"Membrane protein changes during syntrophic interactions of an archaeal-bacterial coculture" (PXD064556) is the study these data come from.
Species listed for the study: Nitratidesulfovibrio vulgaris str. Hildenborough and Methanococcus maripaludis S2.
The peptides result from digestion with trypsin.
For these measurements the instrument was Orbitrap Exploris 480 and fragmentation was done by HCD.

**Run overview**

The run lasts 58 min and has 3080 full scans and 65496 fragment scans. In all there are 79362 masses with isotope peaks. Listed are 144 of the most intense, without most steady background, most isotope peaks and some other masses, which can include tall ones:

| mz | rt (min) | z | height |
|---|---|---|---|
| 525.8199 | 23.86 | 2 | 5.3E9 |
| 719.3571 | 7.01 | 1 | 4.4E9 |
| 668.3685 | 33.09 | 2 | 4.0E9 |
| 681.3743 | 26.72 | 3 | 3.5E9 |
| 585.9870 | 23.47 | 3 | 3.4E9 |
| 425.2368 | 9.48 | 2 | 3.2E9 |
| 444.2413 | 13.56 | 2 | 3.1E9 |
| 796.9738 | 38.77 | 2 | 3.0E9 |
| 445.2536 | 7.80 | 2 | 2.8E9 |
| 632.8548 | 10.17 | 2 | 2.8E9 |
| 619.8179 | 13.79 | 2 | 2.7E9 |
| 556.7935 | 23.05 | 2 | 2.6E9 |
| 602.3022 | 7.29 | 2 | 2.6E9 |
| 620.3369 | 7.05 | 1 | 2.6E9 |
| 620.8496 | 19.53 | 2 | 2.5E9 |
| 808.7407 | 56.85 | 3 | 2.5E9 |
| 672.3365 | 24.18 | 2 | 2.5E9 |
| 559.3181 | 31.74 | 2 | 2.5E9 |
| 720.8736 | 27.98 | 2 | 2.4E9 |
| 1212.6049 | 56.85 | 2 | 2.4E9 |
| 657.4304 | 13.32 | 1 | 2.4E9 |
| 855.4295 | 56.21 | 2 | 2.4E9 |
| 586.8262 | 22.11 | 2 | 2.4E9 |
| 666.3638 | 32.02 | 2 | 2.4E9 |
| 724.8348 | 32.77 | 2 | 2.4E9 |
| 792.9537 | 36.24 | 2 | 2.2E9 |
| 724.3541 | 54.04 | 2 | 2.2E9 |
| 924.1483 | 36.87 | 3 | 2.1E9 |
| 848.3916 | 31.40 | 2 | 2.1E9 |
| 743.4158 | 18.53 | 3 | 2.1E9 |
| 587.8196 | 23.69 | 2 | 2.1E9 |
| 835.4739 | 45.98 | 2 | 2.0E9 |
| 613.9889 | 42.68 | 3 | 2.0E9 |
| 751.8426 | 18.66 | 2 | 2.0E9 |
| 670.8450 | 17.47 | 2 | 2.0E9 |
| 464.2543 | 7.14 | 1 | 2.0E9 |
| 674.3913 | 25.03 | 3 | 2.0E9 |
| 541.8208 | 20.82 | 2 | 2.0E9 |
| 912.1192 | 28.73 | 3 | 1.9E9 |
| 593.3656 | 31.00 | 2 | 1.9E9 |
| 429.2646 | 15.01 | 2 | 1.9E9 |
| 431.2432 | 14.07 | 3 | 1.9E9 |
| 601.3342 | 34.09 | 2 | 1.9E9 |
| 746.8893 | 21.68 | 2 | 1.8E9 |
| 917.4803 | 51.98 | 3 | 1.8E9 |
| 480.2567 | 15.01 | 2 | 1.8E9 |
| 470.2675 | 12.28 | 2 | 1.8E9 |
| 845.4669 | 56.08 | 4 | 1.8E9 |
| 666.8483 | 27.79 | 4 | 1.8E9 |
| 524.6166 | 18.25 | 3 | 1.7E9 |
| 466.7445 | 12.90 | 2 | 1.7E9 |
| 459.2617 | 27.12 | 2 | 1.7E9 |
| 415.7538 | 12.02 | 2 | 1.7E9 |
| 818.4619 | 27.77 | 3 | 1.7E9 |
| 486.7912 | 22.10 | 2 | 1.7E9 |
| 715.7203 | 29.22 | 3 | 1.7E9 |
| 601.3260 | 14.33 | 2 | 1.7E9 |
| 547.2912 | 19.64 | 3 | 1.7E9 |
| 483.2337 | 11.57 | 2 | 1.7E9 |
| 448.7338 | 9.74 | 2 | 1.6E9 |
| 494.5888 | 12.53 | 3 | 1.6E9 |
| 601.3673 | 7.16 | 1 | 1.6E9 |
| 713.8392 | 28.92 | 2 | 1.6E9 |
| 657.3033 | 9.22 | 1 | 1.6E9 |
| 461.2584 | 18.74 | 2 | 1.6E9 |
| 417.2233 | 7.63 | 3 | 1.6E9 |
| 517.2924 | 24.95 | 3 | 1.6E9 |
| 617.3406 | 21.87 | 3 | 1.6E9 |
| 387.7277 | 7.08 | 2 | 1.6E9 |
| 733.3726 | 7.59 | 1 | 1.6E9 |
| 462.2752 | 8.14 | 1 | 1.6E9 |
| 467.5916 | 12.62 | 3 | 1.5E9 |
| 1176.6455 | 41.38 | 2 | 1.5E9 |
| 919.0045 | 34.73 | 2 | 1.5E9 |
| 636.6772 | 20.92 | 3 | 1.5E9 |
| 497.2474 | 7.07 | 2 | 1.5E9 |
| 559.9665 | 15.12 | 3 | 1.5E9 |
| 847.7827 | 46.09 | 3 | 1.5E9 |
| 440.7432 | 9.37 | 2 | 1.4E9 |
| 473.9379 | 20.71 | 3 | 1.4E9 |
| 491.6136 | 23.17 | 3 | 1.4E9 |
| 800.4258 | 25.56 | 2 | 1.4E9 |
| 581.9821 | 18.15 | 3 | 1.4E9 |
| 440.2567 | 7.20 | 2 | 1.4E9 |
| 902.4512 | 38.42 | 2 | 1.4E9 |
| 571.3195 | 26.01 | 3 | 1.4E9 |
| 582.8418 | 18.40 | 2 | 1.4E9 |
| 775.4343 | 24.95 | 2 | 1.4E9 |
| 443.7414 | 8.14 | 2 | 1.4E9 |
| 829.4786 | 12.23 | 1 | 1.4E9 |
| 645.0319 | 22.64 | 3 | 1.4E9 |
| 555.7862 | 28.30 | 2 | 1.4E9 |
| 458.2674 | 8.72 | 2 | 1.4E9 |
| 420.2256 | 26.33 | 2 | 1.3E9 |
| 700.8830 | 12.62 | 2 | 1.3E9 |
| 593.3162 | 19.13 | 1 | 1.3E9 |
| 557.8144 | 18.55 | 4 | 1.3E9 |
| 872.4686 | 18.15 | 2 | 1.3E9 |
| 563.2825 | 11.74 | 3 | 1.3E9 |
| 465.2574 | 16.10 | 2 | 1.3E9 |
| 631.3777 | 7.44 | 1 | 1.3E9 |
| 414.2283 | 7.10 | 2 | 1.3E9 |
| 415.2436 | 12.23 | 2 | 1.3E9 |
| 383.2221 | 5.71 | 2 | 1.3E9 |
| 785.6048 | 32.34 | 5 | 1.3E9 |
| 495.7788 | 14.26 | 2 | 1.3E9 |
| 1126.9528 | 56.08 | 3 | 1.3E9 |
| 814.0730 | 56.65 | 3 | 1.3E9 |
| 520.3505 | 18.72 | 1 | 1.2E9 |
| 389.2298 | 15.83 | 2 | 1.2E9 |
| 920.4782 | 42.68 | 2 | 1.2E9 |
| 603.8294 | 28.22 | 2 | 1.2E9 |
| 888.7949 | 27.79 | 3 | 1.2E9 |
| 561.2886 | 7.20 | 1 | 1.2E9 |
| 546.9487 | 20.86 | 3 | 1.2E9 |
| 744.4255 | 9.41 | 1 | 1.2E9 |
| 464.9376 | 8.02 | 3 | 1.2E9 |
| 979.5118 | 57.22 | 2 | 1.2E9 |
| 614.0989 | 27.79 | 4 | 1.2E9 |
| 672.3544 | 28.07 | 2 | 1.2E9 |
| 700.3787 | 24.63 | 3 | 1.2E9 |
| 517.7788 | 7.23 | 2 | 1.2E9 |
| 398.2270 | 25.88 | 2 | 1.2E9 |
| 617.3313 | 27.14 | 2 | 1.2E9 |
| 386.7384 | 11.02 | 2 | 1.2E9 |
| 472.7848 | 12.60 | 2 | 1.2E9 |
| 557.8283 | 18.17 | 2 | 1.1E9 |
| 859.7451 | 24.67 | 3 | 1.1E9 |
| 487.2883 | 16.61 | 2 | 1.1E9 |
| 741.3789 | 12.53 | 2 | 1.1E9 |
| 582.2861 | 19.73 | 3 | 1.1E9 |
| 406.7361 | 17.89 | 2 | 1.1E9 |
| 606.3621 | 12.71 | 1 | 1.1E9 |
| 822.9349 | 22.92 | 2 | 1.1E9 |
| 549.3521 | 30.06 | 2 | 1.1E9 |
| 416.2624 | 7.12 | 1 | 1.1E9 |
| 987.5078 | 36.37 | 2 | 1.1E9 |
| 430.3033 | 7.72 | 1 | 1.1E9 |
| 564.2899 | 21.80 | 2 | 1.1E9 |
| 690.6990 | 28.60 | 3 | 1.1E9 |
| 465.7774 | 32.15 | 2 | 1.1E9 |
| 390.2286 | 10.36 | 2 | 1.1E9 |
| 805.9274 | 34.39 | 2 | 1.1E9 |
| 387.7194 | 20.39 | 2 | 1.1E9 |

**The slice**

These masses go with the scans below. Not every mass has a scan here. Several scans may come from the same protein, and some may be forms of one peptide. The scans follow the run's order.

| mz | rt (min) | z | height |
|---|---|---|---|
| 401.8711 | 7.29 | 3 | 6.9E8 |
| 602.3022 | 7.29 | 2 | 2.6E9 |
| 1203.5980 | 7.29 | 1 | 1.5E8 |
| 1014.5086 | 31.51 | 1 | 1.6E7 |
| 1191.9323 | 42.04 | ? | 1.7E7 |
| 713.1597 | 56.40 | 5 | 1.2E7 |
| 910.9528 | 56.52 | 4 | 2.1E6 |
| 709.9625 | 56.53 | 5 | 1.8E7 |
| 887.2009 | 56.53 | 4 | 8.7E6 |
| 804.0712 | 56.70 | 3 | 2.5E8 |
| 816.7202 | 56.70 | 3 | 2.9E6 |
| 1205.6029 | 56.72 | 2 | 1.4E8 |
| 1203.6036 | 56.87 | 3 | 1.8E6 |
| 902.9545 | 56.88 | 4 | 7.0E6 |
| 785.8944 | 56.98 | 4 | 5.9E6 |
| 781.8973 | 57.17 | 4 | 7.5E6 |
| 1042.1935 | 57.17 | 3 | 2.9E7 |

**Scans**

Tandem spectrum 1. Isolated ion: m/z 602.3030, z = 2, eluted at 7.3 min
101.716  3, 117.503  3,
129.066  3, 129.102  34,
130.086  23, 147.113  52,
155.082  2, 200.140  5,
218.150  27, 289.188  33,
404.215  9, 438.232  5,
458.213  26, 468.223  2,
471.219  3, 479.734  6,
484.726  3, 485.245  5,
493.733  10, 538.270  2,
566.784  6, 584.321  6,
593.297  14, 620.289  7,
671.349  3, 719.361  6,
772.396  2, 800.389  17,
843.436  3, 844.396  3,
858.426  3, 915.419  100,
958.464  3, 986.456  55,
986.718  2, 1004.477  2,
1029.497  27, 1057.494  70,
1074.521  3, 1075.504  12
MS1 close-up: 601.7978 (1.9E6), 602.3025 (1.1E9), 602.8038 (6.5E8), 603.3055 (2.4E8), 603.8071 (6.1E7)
Putative peptide: AGAERVSEDAAK, very high
Source protein: Archaeal histone A (HMmA, Q6M085)
Marked peaks:
101.716  3 = none, 117.503  3 = none,
129.066  3 = b2, 129.102  34 = y1-H2O,
130.086  23 = y1-NH3, 147.113  52 = y1,
155.082  2 = none, 200.140  5 = y2-H2O,
218.150  27 = y2, 289.188  33 = y3,
404.215  9 = y4, 438.232  5 = y8++,
458.213  26 = b9++, 468.223  2 = b5-NH3,
471.219  3 = none, 479.734  6 = none,
484.726  3 = b10-H2O++, 485.245  5 = b5,
493.733  10 = b10++, 538.270  2 = y10++,
566.784  6 = y11++, 584.321  6 = b6,
593.297  14 = p-H2O++, 620.289  7 = y6,
671.349  3 = b7, 719.361  6 = y7,
772.396  2 = a8, 800.389  17 = b8,
843.436  3 = none, 844.396  3 = none,
858.426  3 = y8-NH3, 915.419  100 = b9,
958.464  3 = a10, 986.456  55 = b10,
986.718  2 = none, 1004.477  2 = none,
1029.497  27 = a11, 1057.494  70 = b11,
1074.521  3 = none, 1075.504  12 = none

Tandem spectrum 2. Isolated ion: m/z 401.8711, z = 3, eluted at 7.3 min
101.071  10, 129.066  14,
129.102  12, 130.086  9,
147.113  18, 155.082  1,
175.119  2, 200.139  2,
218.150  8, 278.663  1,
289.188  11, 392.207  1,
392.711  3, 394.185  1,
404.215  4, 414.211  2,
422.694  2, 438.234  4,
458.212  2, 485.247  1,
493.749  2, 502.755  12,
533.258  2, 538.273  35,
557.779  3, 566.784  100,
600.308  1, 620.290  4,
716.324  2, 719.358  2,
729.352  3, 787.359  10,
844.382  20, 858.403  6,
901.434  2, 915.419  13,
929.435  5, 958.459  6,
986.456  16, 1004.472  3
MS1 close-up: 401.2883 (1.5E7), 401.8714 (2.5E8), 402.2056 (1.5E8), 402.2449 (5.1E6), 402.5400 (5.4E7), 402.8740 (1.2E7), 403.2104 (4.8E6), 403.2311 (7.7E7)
Same neutral mass as scan 1, at another charge and at about the same time. Recurring here: that scan's y2, y3, y4, y6, y7, y8++, y10++ and y11++.
Putative peptide: AGAERVSEDAAK, very high
Source protein: Archaeal histone A (HMmA, Q6M085)
Marked peaks:
101.071  10 = a2, 129.066  14 = b2,
129.102  12 = y1-H2O, 130.086  9 = y1-NH3,
147.113  18 = y1, 155.082  1 = none,
175.119  2 = none, 200.139  2 = y2-H2O,
218.150  8 = y2, 278.663  1 = none,
289.188  11 = y3, 392.207  1 = none,
392.711  3 = none, 394.185  1 = none,
404.215  4 = y4, 414.211  2 = int GAER,
422.694  2 = none, 438.234  4 = y8++,
458.212  2 = b9++, 485.247  1 = b5,
493.749  2 = y9-H2O++, 502.755  12 = y9++,
533.258  2 = y5, 538.273  35 = y10++,
557.779  3 = y11-H2O++, 566.784  100 = y11++,
600.308  1 = none, 620.290  4 = y6,
716.324  2 = none, 719.358  2 = y7,
729.352  3 = none, 787.359  10 = none,
844.382  20 = none, 858.403  6 = none,
901.434  2 = none, 915.419  13 = b9,
929.435  5 = none, 958.459  6 = a10,
986.456  16 = b10, 1004.472  3 = none

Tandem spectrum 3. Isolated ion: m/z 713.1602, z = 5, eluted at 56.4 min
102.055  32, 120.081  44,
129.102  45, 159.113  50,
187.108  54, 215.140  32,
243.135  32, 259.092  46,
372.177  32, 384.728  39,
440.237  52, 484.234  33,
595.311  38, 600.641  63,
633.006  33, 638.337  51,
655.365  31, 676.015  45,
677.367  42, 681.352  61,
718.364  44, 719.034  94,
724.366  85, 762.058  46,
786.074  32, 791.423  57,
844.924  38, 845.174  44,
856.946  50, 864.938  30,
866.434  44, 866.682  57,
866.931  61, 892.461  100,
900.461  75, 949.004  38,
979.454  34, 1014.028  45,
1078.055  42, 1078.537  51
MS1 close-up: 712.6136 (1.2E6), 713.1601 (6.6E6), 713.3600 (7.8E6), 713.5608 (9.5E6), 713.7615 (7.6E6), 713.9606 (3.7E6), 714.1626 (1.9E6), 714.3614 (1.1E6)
Putative peptide: VSEDAAKM(ox)FVEALEEIAMDIAKEAADLSKHAGR, moderate; else VSEDAAKMFVEALEEIAM(ox)DIAKEAADLSKHAGR, very low
Same sequence; the site is what is uncertain.
Source protein: Archaeal histone A (HMmA, Q6M085)
Marked peaks, taking the likeliest candidate:
102.055  32 = Imm-E, 120.081  44 = Imm-F,
129.102  45 = none, 159.113  50 = a2,
187.108  54 = b2, 215.140  32 = int LE-CO,
243.135  32 = int LE, 259.092  46 = int EE,
372.177  32 = int LEE, 384.728  39 = y7++,
440.237  52 = y4, 484.234  33 = none,
595.311  38 = y17+++, 600.641  63 = none,
633.006  33 = y18+++, 638.337  51 = y6-NH3,
655.365  31 = y6, 676.015  45 = y19+++,
677.367  42 = y13++, 681.352  61 = none,
718.364  44 = none, 719.034  94 = y20+++,
724.366  85 = none, 762.058  46 = none,
786.074  32 = none, 791.423  57 = y15++,
844.924  38 = none, 845.174  44 = none,
856.946  50 = y16++, 864.938  30 = none,
866.434  44 = none, 866.682  57 = none,
866.931  61 = none, 892.461  100 = y17++,
900.461  75 = none, 949.004  38 = y18++,
979.454  34 = none, 1014.028  45 = none,
1078.055  42 = y20++, 1078.537  51 = none

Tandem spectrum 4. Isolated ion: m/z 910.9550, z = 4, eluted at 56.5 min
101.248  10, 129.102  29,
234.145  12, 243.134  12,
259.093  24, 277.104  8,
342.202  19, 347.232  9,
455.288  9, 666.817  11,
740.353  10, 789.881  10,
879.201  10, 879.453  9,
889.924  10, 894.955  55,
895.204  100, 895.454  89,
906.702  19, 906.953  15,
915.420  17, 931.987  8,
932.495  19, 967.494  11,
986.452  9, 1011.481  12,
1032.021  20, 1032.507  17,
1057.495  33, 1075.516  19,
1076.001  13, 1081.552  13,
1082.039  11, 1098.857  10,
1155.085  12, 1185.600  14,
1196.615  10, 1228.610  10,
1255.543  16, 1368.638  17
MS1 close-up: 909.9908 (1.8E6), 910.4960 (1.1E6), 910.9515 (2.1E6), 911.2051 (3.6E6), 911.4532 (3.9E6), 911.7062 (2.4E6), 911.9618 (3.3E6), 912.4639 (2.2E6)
Compared with scan 1, this peptide measures about 2437.20 Da heavier. Shared peaks include that scan's b9, b10 and b11.
Putative peptide: AGAERVSEDAAKM(ox)FVEALEEIAM(ox)DIAKEAADLSK, high
Source protein: Archaeal histone A (HMmA, Q6M085)
Marked peaks:
101.248  10 = none, 129.102  29 = y1-H2O,
234.145  12 = y2, 243.134  12 = none,
259.093  24 = none, 277.104  8 = none,
342.202  19 = none, 347.232  9 = y3,
455.288  9 = none, 666.817  11 = b13++,
740.353  10 = b14++, 789.881  10 = b15++,
879.201  10 = none, 879.453  9 = none,
889.924  10 = b17++, 894.955  55 = p-CH4SO++++,
895.204  100 = p-CH4SO++++ isotope, 895.454  89 = p-CH4SO++++ 2nd isotope,
906.702  19 = p-NH3++++, 906.953  15 = p-NH3++++ isotope,
915.420  17 = b9, 931.987  8 = y17++,
932.495  19 = y9, 967.494  11 = y18++,
986.452  9 = b10, 1011.481  12 = none,
1032.021  20 = y19++, 1032.507  17 = none,
1057.495  33 = b11, 1075.516  19 = b20++,
1076.001  13 = none, 1081.552  13 = y20++,
1082.039  11 = none, 1098.857  10 = b31+++,
1155.085  12 = y21++, 1185.600  14 = b12,
1196.615  10 = none, 1228.610  10 = y22++,
1255.543  16 = none, 1368.638  17 = none

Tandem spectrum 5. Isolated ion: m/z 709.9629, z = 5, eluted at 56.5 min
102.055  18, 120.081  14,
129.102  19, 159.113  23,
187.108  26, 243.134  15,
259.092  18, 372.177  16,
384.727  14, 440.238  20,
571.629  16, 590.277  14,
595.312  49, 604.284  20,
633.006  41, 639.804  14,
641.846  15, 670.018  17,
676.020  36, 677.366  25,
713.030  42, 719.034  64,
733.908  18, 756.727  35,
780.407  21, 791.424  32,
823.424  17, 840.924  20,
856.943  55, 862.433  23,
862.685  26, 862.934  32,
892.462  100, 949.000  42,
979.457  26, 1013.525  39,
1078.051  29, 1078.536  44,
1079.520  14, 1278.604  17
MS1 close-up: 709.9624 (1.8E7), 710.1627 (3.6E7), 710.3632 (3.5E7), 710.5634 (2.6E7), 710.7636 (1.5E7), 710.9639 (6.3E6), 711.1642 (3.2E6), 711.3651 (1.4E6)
Putative peptide: VSEDAAKMFVEALEEIAMDIAKEAADLSKHAGR, very high
Source protein: Archaeal histone A (HMmA, Q6M085)
Marked peaks:
102.055  18 = Imm-E, 120.081  14 = Imm-F,
129.102  19 = none, 159.113  23 = a2,
187.108  26 = b2, 243.134  15 = int LE,
259.092  18 = int EE, 372.177  16 = int LEE,
384.727  14 = y7++, 440.238  20 = y4,
571.629  16 = y16+++, 590.277  14 = none,
595.312  49 = y17+++, 604.284  20 = b11++,
633.006  41 = y18+++, 639.804  14 = b12++,
641.846  15 = y12++, 670.018  17 = none,
676.020  36 = y19+++, 677.366  25 = y13++,
713.030  42 = none, 719.034  64 = y20+++,
733.908  18 = y14++, 756.727  35 = y21+++,
780.407  21 = y22+++, 791.424  32 = y15++,
823.424  17 = y23+++, 840.924  20 = none,
856.943  55 = y16++, 862.433  23 = none,
862.685  26 = none, 862.934  32 = none,
892.462  100 = y17++, 949.000  42 = y18++,
979.457  26 = b9, 1013.525  39 = y19++,
1078.051  29 = y20++, 1078.536  44 = b10,
1079.520  14 = none, 1278.604  17 = b12

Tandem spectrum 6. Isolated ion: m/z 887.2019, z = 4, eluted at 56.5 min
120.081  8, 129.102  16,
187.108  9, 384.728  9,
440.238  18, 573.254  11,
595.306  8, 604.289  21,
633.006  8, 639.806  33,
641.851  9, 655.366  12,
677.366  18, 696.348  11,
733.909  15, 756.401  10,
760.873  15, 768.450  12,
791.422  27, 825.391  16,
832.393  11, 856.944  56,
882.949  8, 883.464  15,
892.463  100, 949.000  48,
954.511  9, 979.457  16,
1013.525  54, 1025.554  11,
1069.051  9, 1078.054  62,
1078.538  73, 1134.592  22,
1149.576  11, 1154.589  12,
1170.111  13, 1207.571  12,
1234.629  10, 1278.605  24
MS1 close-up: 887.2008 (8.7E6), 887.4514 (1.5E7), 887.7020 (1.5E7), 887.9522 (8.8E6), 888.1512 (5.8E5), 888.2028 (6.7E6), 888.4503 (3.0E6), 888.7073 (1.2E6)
Same neutral mass as scan 5, in a different charge state and at about the same time. Shared peaks include that scan's y15++, y16++, y17++, y17+++, y18++, y18+++, y19++ and y20++.
Putative peptide: VSEDAAKMFVEALEEIAMDIAKEAADLSKHAGR, very high
Source protein: Archaeal histone A (HMmA, Q6M085)
Marked peaks:
120.081  8 = Imm-F, 129.102  16 = none,
187.108  9 = b2, 384.728  9 = y7++,
440.238  18 = y4, 573.254  11 = b6,
595.306  8 = y17+++, 604.289  21 = b11++,
633.006  8 = y18+++, 639.806  33 = b12++,
641.851  9 = y12++, 655.366  12 = y6,
677.366  18 = y13++, 696.348  11 = b13++,
733.909  15 = y14++, 756.401  10 = none,
760.873  15 = b14++, 768.450  12 = y7,
791.422  27 = y15++, 825.391  16 = b15++,
832.393  11 = b8, 856.944  56 = y16++,
882.949  8 = p-NH3++++, 883.464  15 = none,
892.463  100 = y17++, 949.000  48 = y18++,
954.511  9 = y9, 979.457  16 = b9,
1013.525  54 = y19++, 1025.554  11 = y10,
1069.051  9 = y20-H2O++, 1078.054  62 = y20++,
1078.538  73 = b10, 1134.592  22 = y21++,
1149.576  11 = y32+++, 1154.589  12 = y11,
1170.111  13 = y22++, 1207.571  12 = b11,
1234.629  10 = y23++, 1278.605  24 = b12

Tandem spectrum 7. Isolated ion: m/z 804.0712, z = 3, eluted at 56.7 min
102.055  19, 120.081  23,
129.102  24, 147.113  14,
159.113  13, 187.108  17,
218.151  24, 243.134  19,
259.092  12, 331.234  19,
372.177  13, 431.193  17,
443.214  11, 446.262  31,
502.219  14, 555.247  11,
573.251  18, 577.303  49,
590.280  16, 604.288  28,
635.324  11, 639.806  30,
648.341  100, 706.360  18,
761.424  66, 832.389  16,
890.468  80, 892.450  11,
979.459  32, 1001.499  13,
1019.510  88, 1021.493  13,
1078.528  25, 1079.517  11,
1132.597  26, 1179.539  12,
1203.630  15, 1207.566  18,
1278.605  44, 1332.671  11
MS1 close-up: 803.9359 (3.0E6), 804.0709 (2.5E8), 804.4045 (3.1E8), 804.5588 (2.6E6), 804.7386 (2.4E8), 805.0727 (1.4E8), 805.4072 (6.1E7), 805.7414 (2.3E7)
Relative to scan 5, the neutral mass is about 1135.59 Da lighter. Shared peaks include that scan's b2, b9, b10, b11++, b12 and b12++.
Putative peptide: VSEDAAKMFVEALEEIAMDIAK, very high
Source protein: Archaeal histone A (HMmA, Q6M085)
Marked peaks:
102.055  19 = Imm-E, 120.081  23 = Imm-F,
129.102  24 = y1-H2O, 147.113  14 = y1,
159.113  13 = a2, 187.108  17 = b2,
218.151  24 = y2, 243.134  19 = int LE,
259.092  12 = int EE, 331.234  19 = y3,
372.177  13 = int LEE, 431.193  17 = none,
443.214  11 = int EALE, 446.262  31 = y4,
502.219  14 = b5, 555.247  11 = b6-H2O,
573.251  18 = b6, 577.303  49 = y5,
590.280  16 = none, 604.288  28 = b11++,
635.324  11 = none, 639.806  30 = b12++,
648.341  100 = y6, 706.360  18 = none,
761.424  66 = y7, 832.389  16 = b8,
890.468  80 = y8, 892.450  11 = none,
979.459  32 = b9, 1001.499  13 = y9-H2O,
1019.510  88 = y9, 1021.493  13 = none,
1078.528  25 = b10, 1079.517  11 = none,
1132.597  26 = y10, 1179.539  12 = none,
1203.630  15 = y11, 1207.566  18 = b11,
1278.605  44 = b12, 1332.671  11 = y12

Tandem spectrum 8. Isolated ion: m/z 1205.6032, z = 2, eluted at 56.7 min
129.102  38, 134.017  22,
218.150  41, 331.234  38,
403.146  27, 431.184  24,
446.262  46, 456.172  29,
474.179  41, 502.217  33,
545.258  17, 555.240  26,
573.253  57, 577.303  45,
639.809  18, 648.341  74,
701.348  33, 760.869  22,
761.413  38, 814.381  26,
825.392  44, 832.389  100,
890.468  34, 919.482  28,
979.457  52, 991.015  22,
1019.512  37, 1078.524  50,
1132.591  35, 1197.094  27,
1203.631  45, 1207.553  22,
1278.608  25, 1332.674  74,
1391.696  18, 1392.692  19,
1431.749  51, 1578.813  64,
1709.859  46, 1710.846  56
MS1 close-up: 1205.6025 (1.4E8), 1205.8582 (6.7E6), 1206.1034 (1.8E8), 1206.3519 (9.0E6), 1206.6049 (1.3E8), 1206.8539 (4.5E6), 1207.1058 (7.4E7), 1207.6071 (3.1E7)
The same neutral mass as scan 7, in a different charge state and at about the same time. Shared peaks include scan 7's y4, y5, y6, y8, y9, y10, y11 and y12.
Putative peptide: VSEDAAKMFVEALEEIAMDIAK, very high
Source protein: Archaeal histone A (HMmA, Q6M085)
Marked peaks:
129.102  38 = y1-H2O, 134.017  22 = none,
218.150  41 = y2, 331.234  38 = y3,
403.146  27 = int SEDA, 431.184  24 = none,
446.262  46 = y4, 456.172  29 = none,
474.179  41 = none, 502.217  33 = b5,
545.258  17 = a6, 555.240  26 = b6-H2O,
573.253  57 = b6, 577.303  45 = y5,
639.809  18 = b12++, 648.341  74 = y6,
701.348  33 = b7, 760.869  22 = b14++,
761.413  38 = none, 814.381  26 = b8-H2O,
825.392  44 = b15++, 832.389  100 = b8,
890.468  34 = y8, 919.482  28 = y16++,
979.457  52 = b9, 991.015  22 = none,
1019.512  37 = y9, 1078.524  50 = b10,
1132.591  35 = y10, 1197.094  27 = p-NH3++,
1203.631  45 = y11, 1207.553  22 = none,
1278.608  25 = b12, 1332.674  74 = y12,
1391.696  18 = b13, 1392.692  19 = b13 isotope,
1431.749  51 = y13, 1578.813  64 = y14,
1709.859  46 = y15, 1710.846  56 = none

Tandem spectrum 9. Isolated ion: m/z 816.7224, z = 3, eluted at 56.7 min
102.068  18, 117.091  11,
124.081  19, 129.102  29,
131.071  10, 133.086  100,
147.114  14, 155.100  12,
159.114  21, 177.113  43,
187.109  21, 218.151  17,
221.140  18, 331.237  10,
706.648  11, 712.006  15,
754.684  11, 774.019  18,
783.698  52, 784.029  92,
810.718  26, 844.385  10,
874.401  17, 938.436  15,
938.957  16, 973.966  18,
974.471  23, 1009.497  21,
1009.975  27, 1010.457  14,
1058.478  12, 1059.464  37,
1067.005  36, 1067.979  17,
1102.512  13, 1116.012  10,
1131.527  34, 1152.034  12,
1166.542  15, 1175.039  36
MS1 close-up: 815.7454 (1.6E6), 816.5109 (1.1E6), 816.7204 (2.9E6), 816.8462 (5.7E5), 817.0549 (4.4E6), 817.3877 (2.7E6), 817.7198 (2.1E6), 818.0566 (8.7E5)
Putative peptide: VSEDAAKMFVEALEEIAMDIAK with a potassium ion in place of a proton (+37.956 Da) (unlocalised), low
Source protein: Archaeal histone A (HMmA, Q6M085), if the peptide is right
Marked peaks:
102.068  18 = none, 117.091  11 = none,
124.081  19 = none, 129.102  29 = y1-H2O,
131.071  10 = none, 133.086  100 = none,
147.114  14 = y1, 155.100  12 = none,
159.114  21 = a2, 177.113  43 = none,
187.109  21 = b2, 218.151  17 = y2,
221.140  18 = none, 331.237  10 = y3,
706.648  11 = none, 712.006  15 = none,
754.684  11 = y20+++, 774.019  18 = none,
783.698  52 = y21+++, 784.029  92 = y21+++ isotope,
810.718  26 = p-H2O+++, 844.385  10 = none,
874.401  17 = y15++, 938.436  15 = y16++,
938.957  16 = none, 973.966  18 = y17++,
974.471  23 = y17++ isotope, 1009.497  21 = y18++,
1009.975  27 = none, 1010.457  14 = none,
1058.478  12 = y19-NH3++, 1059.464  37 = b19++,
1067.005  36 = y19++, 1067.979  17 = none,
1102.512  13 = none, 1116.012  10 = b20++,
1131.527  34 = y20++, 1152.034  12 = none,
1166.542  15 = y21-NH3++, 1175.039  36 = y21++

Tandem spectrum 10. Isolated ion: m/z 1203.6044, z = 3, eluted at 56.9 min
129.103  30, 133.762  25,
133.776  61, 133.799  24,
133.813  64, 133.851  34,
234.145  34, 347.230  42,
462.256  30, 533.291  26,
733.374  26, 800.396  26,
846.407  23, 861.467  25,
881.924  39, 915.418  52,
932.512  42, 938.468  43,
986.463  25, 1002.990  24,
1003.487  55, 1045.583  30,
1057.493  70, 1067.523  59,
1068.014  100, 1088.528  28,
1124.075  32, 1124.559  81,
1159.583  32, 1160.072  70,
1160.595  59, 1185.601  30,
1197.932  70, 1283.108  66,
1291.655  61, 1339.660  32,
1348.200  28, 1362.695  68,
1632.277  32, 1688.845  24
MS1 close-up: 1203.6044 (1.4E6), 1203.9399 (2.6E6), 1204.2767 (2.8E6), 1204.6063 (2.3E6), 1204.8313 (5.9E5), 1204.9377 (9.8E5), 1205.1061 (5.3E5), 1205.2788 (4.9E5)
Compared with scan 4, this peptide measures about 32.00 Da lighter. Shared peaks include scan 4's b9, b10, b11, b12, y2, y3 and y9.
Putative peptide: AGAERVSEDAAKMFVEALEEIAMDIAKEAADLSK, very high
Source protein: Archaeal histone A (HMmA, Q6M085)
Marked peaks:
129.103  30 = y1-H2O, 133.762  25 = none,
133.776  61 = none, 133.799  24 = none,
133.813  64 = none, 133.851  34 = none,
234.145  34 = y2, 347.230  42 = y3,
462.256  30 = y4, 533.291  26 = y5,
733.374  26 = y7, 800.396  26 = b8,
846.407  23 = b16++, 861.467  25 = y8,
881.924  39 = b17++, 915.418  52 = b9,
932.512  42 = y9, 938.468  43 = b18++,
986.463  25 = b10, 1002.990  24 = b19++,
1003.487  55 = b19++ isotope, 1045.583  30 = y10,
1057.493  70 = b11, 1067.523  59 = b20++,
1068.014  100 = none, 1088.528  28 = none,
1124.075  32 = none, 1124.559  81 = none,
1159.583  32 = b22++, 1160.072  70 = none,
1160.595  59 = none, 1185.601  30 = b12,
1197.932  70 = p-NH3+++, 1283.108  66 = none,
1291.655  61 = y12, 1339.660  32 = none,
1348.200  28 = none, 1362.695  68 = y13,
1632.277  32 = none, 1688.845  24 = none

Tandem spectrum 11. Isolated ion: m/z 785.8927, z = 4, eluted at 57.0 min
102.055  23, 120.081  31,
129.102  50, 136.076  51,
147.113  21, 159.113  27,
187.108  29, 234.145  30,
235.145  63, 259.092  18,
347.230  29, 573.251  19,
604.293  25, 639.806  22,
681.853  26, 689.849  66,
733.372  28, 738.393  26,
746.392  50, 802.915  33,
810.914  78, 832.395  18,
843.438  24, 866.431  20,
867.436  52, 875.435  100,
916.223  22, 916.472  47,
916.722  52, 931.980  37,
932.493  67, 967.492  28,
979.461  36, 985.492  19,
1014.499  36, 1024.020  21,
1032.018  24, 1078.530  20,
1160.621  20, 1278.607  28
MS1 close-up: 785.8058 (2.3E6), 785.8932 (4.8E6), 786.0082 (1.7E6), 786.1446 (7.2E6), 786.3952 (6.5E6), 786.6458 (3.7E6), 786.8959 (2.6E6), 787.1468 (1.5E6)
Compared with scan 4, the neutral mass is about 500.25 Da lighter. The peaks in common include scan 4's y2, y3, y17++, y18++ and y19++. Shifted by that mass, divided by the ion's charge: scan 4's b17++ to 639.806 (b12++ here).
Putative peptide: VSEDAAKMFVEALEEIAM(ox)DIAKEAADLSK, very high
Source protein: Archaeal histone A (HMmA, Q6M085)
Marked peaks:
102.055  23 = Imm-E, 120.081  31 = Imm-F,
129.102  50 = y1-H2O, 136.076  51 = none,
147.113  21 = y1, 159.113  27 = a2,
187.108  29 = b2, 234.145  30 = y2,
235.145  63 = none, 259.092  18 = int EE,
347.230  29 = y3, 573.251  19 = b6,
604.293  25 = b11++, 639.806  22 = b12++,
681.853  26 = none, 689.849  66 = y13++,
733.372  28 = y7, 738.393  26 = none,
746.392  50 = y14++, 802.915  33 = none,
810.914  78 = y15++, 832.395  18 = b8,
843.438  24 = y16-CH4SO++, 866.431  20 = y16-H2O++,
867.436  52 = none, 875.435  100 = y16++,
916.223  22 = none, 916.472  47 = none,
916.722  52 = none, 931.980  37 = y17++,
932.493  67 = none, 967.492  28 = y18++,
979.461  36 = b9, 985.492  19 = y27+++,
1014.499  36 = y28+++, 1024.020  21 = none,
1032.018  24 = y19++, 1078.530  20 = b10,
1160.621  20 = y11, 1278.607  28 = b12

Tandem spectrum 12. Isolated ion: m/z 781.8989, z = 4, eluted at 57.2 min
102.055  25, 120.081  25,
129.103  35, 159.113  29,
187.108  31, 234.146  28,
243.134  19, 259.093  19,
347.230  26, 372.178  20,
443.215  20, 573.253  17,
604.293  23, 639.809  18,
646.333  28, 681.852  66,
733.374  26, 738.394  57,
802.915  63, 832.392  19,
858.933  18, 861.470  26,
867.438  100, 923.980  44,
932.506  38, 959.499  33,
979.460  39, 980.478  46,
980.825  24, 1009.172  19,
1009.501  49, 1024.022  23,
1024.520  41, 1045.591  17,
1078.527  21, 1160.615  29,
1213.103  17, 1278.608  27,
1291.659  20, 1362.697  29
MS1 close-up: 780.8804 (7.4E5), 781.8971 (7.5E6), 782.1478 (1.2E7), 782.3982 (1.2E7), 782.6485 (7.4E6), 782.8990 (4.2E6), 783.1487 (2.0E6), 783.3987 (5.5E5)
Relative to scan 11, the neutral mass is about 15.98 Da lighter. Recurring here: scan 11's b10, b11++, b12, b12++, y2, y3, y7 and y11. Shifted by that mass, divided by the ion's charge: scan 11's y13++ to 681.852, y14++ to 738.394, y15++ to 802.915, y16++ to 867.438, y17++ to 923.980.
Putative peptide: VSEDAAKMFVEALEEIAMDIAKEAADLSK, very high
Source protein: Archaeal histone A (HMmA, Q6M085)
Marked peaks:
102.055  25 = Imm-E, 120.081  25 = Imm-F,
129.103  35 = y1-H2O, 159.113  29 = a2,
187.108  31 = b2, 234.146  28 = y2,
243.134  19 = int LE, 259.093  19 = int EE,
347.230  26 = y3, 372.178  20 = int LEE,
443.215  20 = int EALE, 573.253  17 = b6,
604.293  23 = b11++, 639.809  18 = b12++,
646.333  28 = y12++, 681.852  66 = y13++,
733.374  26 = y7, 738.394  57 = y14++,
802.915  63 = y15++, 832.392  19 = b8,
858.933  18 = none, 861.470  26 = y8,
867.438  100 = y16++, 923.980  44 = y17++,
932.506  38 = y9, 959.499  33 = y18++,
979.460  39 = b9, 980.478  46 = none,
980.825  24 = none, 1009.172  19 = y28+++,
1009.501  49 = y28+++ isotope, 1024.022  23 = y19++,
1024.520  41 = y19++ isotope, 1045.591  17 = y10,
1078.527  21 = b10, 1160.615  29 = y11,
1213.103  17 = none, 1278.608  27 = b12,
1291.659  20 = y12, 1362.697  29 = y13

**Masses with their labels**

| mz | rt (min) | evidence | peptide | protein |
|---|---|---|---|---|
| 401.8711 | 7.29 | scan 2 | AGAERVSEDAAK | HMmA |
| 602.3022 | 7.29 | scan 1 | AGAERVSEDAAK | HMmA |
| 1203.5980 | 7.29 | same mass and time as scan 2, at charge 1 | AGAERVSEDAAK | HMmA |
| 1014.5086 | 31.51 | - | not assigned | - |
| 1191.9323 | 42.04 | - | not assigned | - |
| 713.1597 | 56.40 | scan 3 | VSEDAAKM(ox)FVEALEEIAMDIAKEAADLSKHAGR (site uncertain) | HMmA |
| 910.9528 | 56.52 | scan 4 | AGAERVSEDAAKM(ox)FVEALEEIAM(ox)DIAKEAADLSK | HMmA |
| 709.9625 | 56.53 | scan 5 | VSEDAAKMFVEALEEIAMDIAKEAADLSKHAGR | HMmA |
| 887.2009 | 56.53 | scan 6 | VSEDAAKMFVEALEEIAMDIAKEAADLSKHAGR | HMmA |
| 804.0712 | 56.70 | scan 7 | VSEDAAKMFVEALEEIAMDIAK | HMmA |
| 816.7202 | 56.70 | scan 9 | VSEDAAKMFVEALEEIAMDIAK with a potassium ion in place of a proton (+37.956 Da) (unlocalised) (only a guess) | HMmA, if the peptide is right |
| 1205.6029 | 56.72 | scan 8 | VSEDAAKMFVEALEEIAMDIAK | HMmA |
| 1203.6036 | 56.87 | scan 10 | AGAERVSEDAAKMFVEALEEIAMDIAKEAADLSK | HMmA |
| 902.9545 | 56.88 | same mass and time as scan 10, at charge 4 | AGAERVSEDAAKMFVEALEEIAMDIAKEAADLSK | HMmA |
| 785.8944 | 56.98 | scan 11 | VSEDAAKMFVEALEEIAM(ox)DIAKEAADLSK | HMmA |
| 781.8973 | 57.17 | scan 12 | VSEDAAKMFVEALEEIAMDIAKEAADLSK | HMmA |
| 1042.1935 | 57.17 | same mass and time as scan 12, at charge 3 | VSEDAAKMFVEALEEIAMDIAKEAADLSK | HMmA |

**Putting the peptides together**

- Scans 1, 2, 3, 4, 5, 6, 7, 8, 10, 11 and 12: 5 peptides of Archaeal histone A (HMmA, Q6M085). These scans cover residues 16-53 of its 67 residues. Scan 9 may belong here too.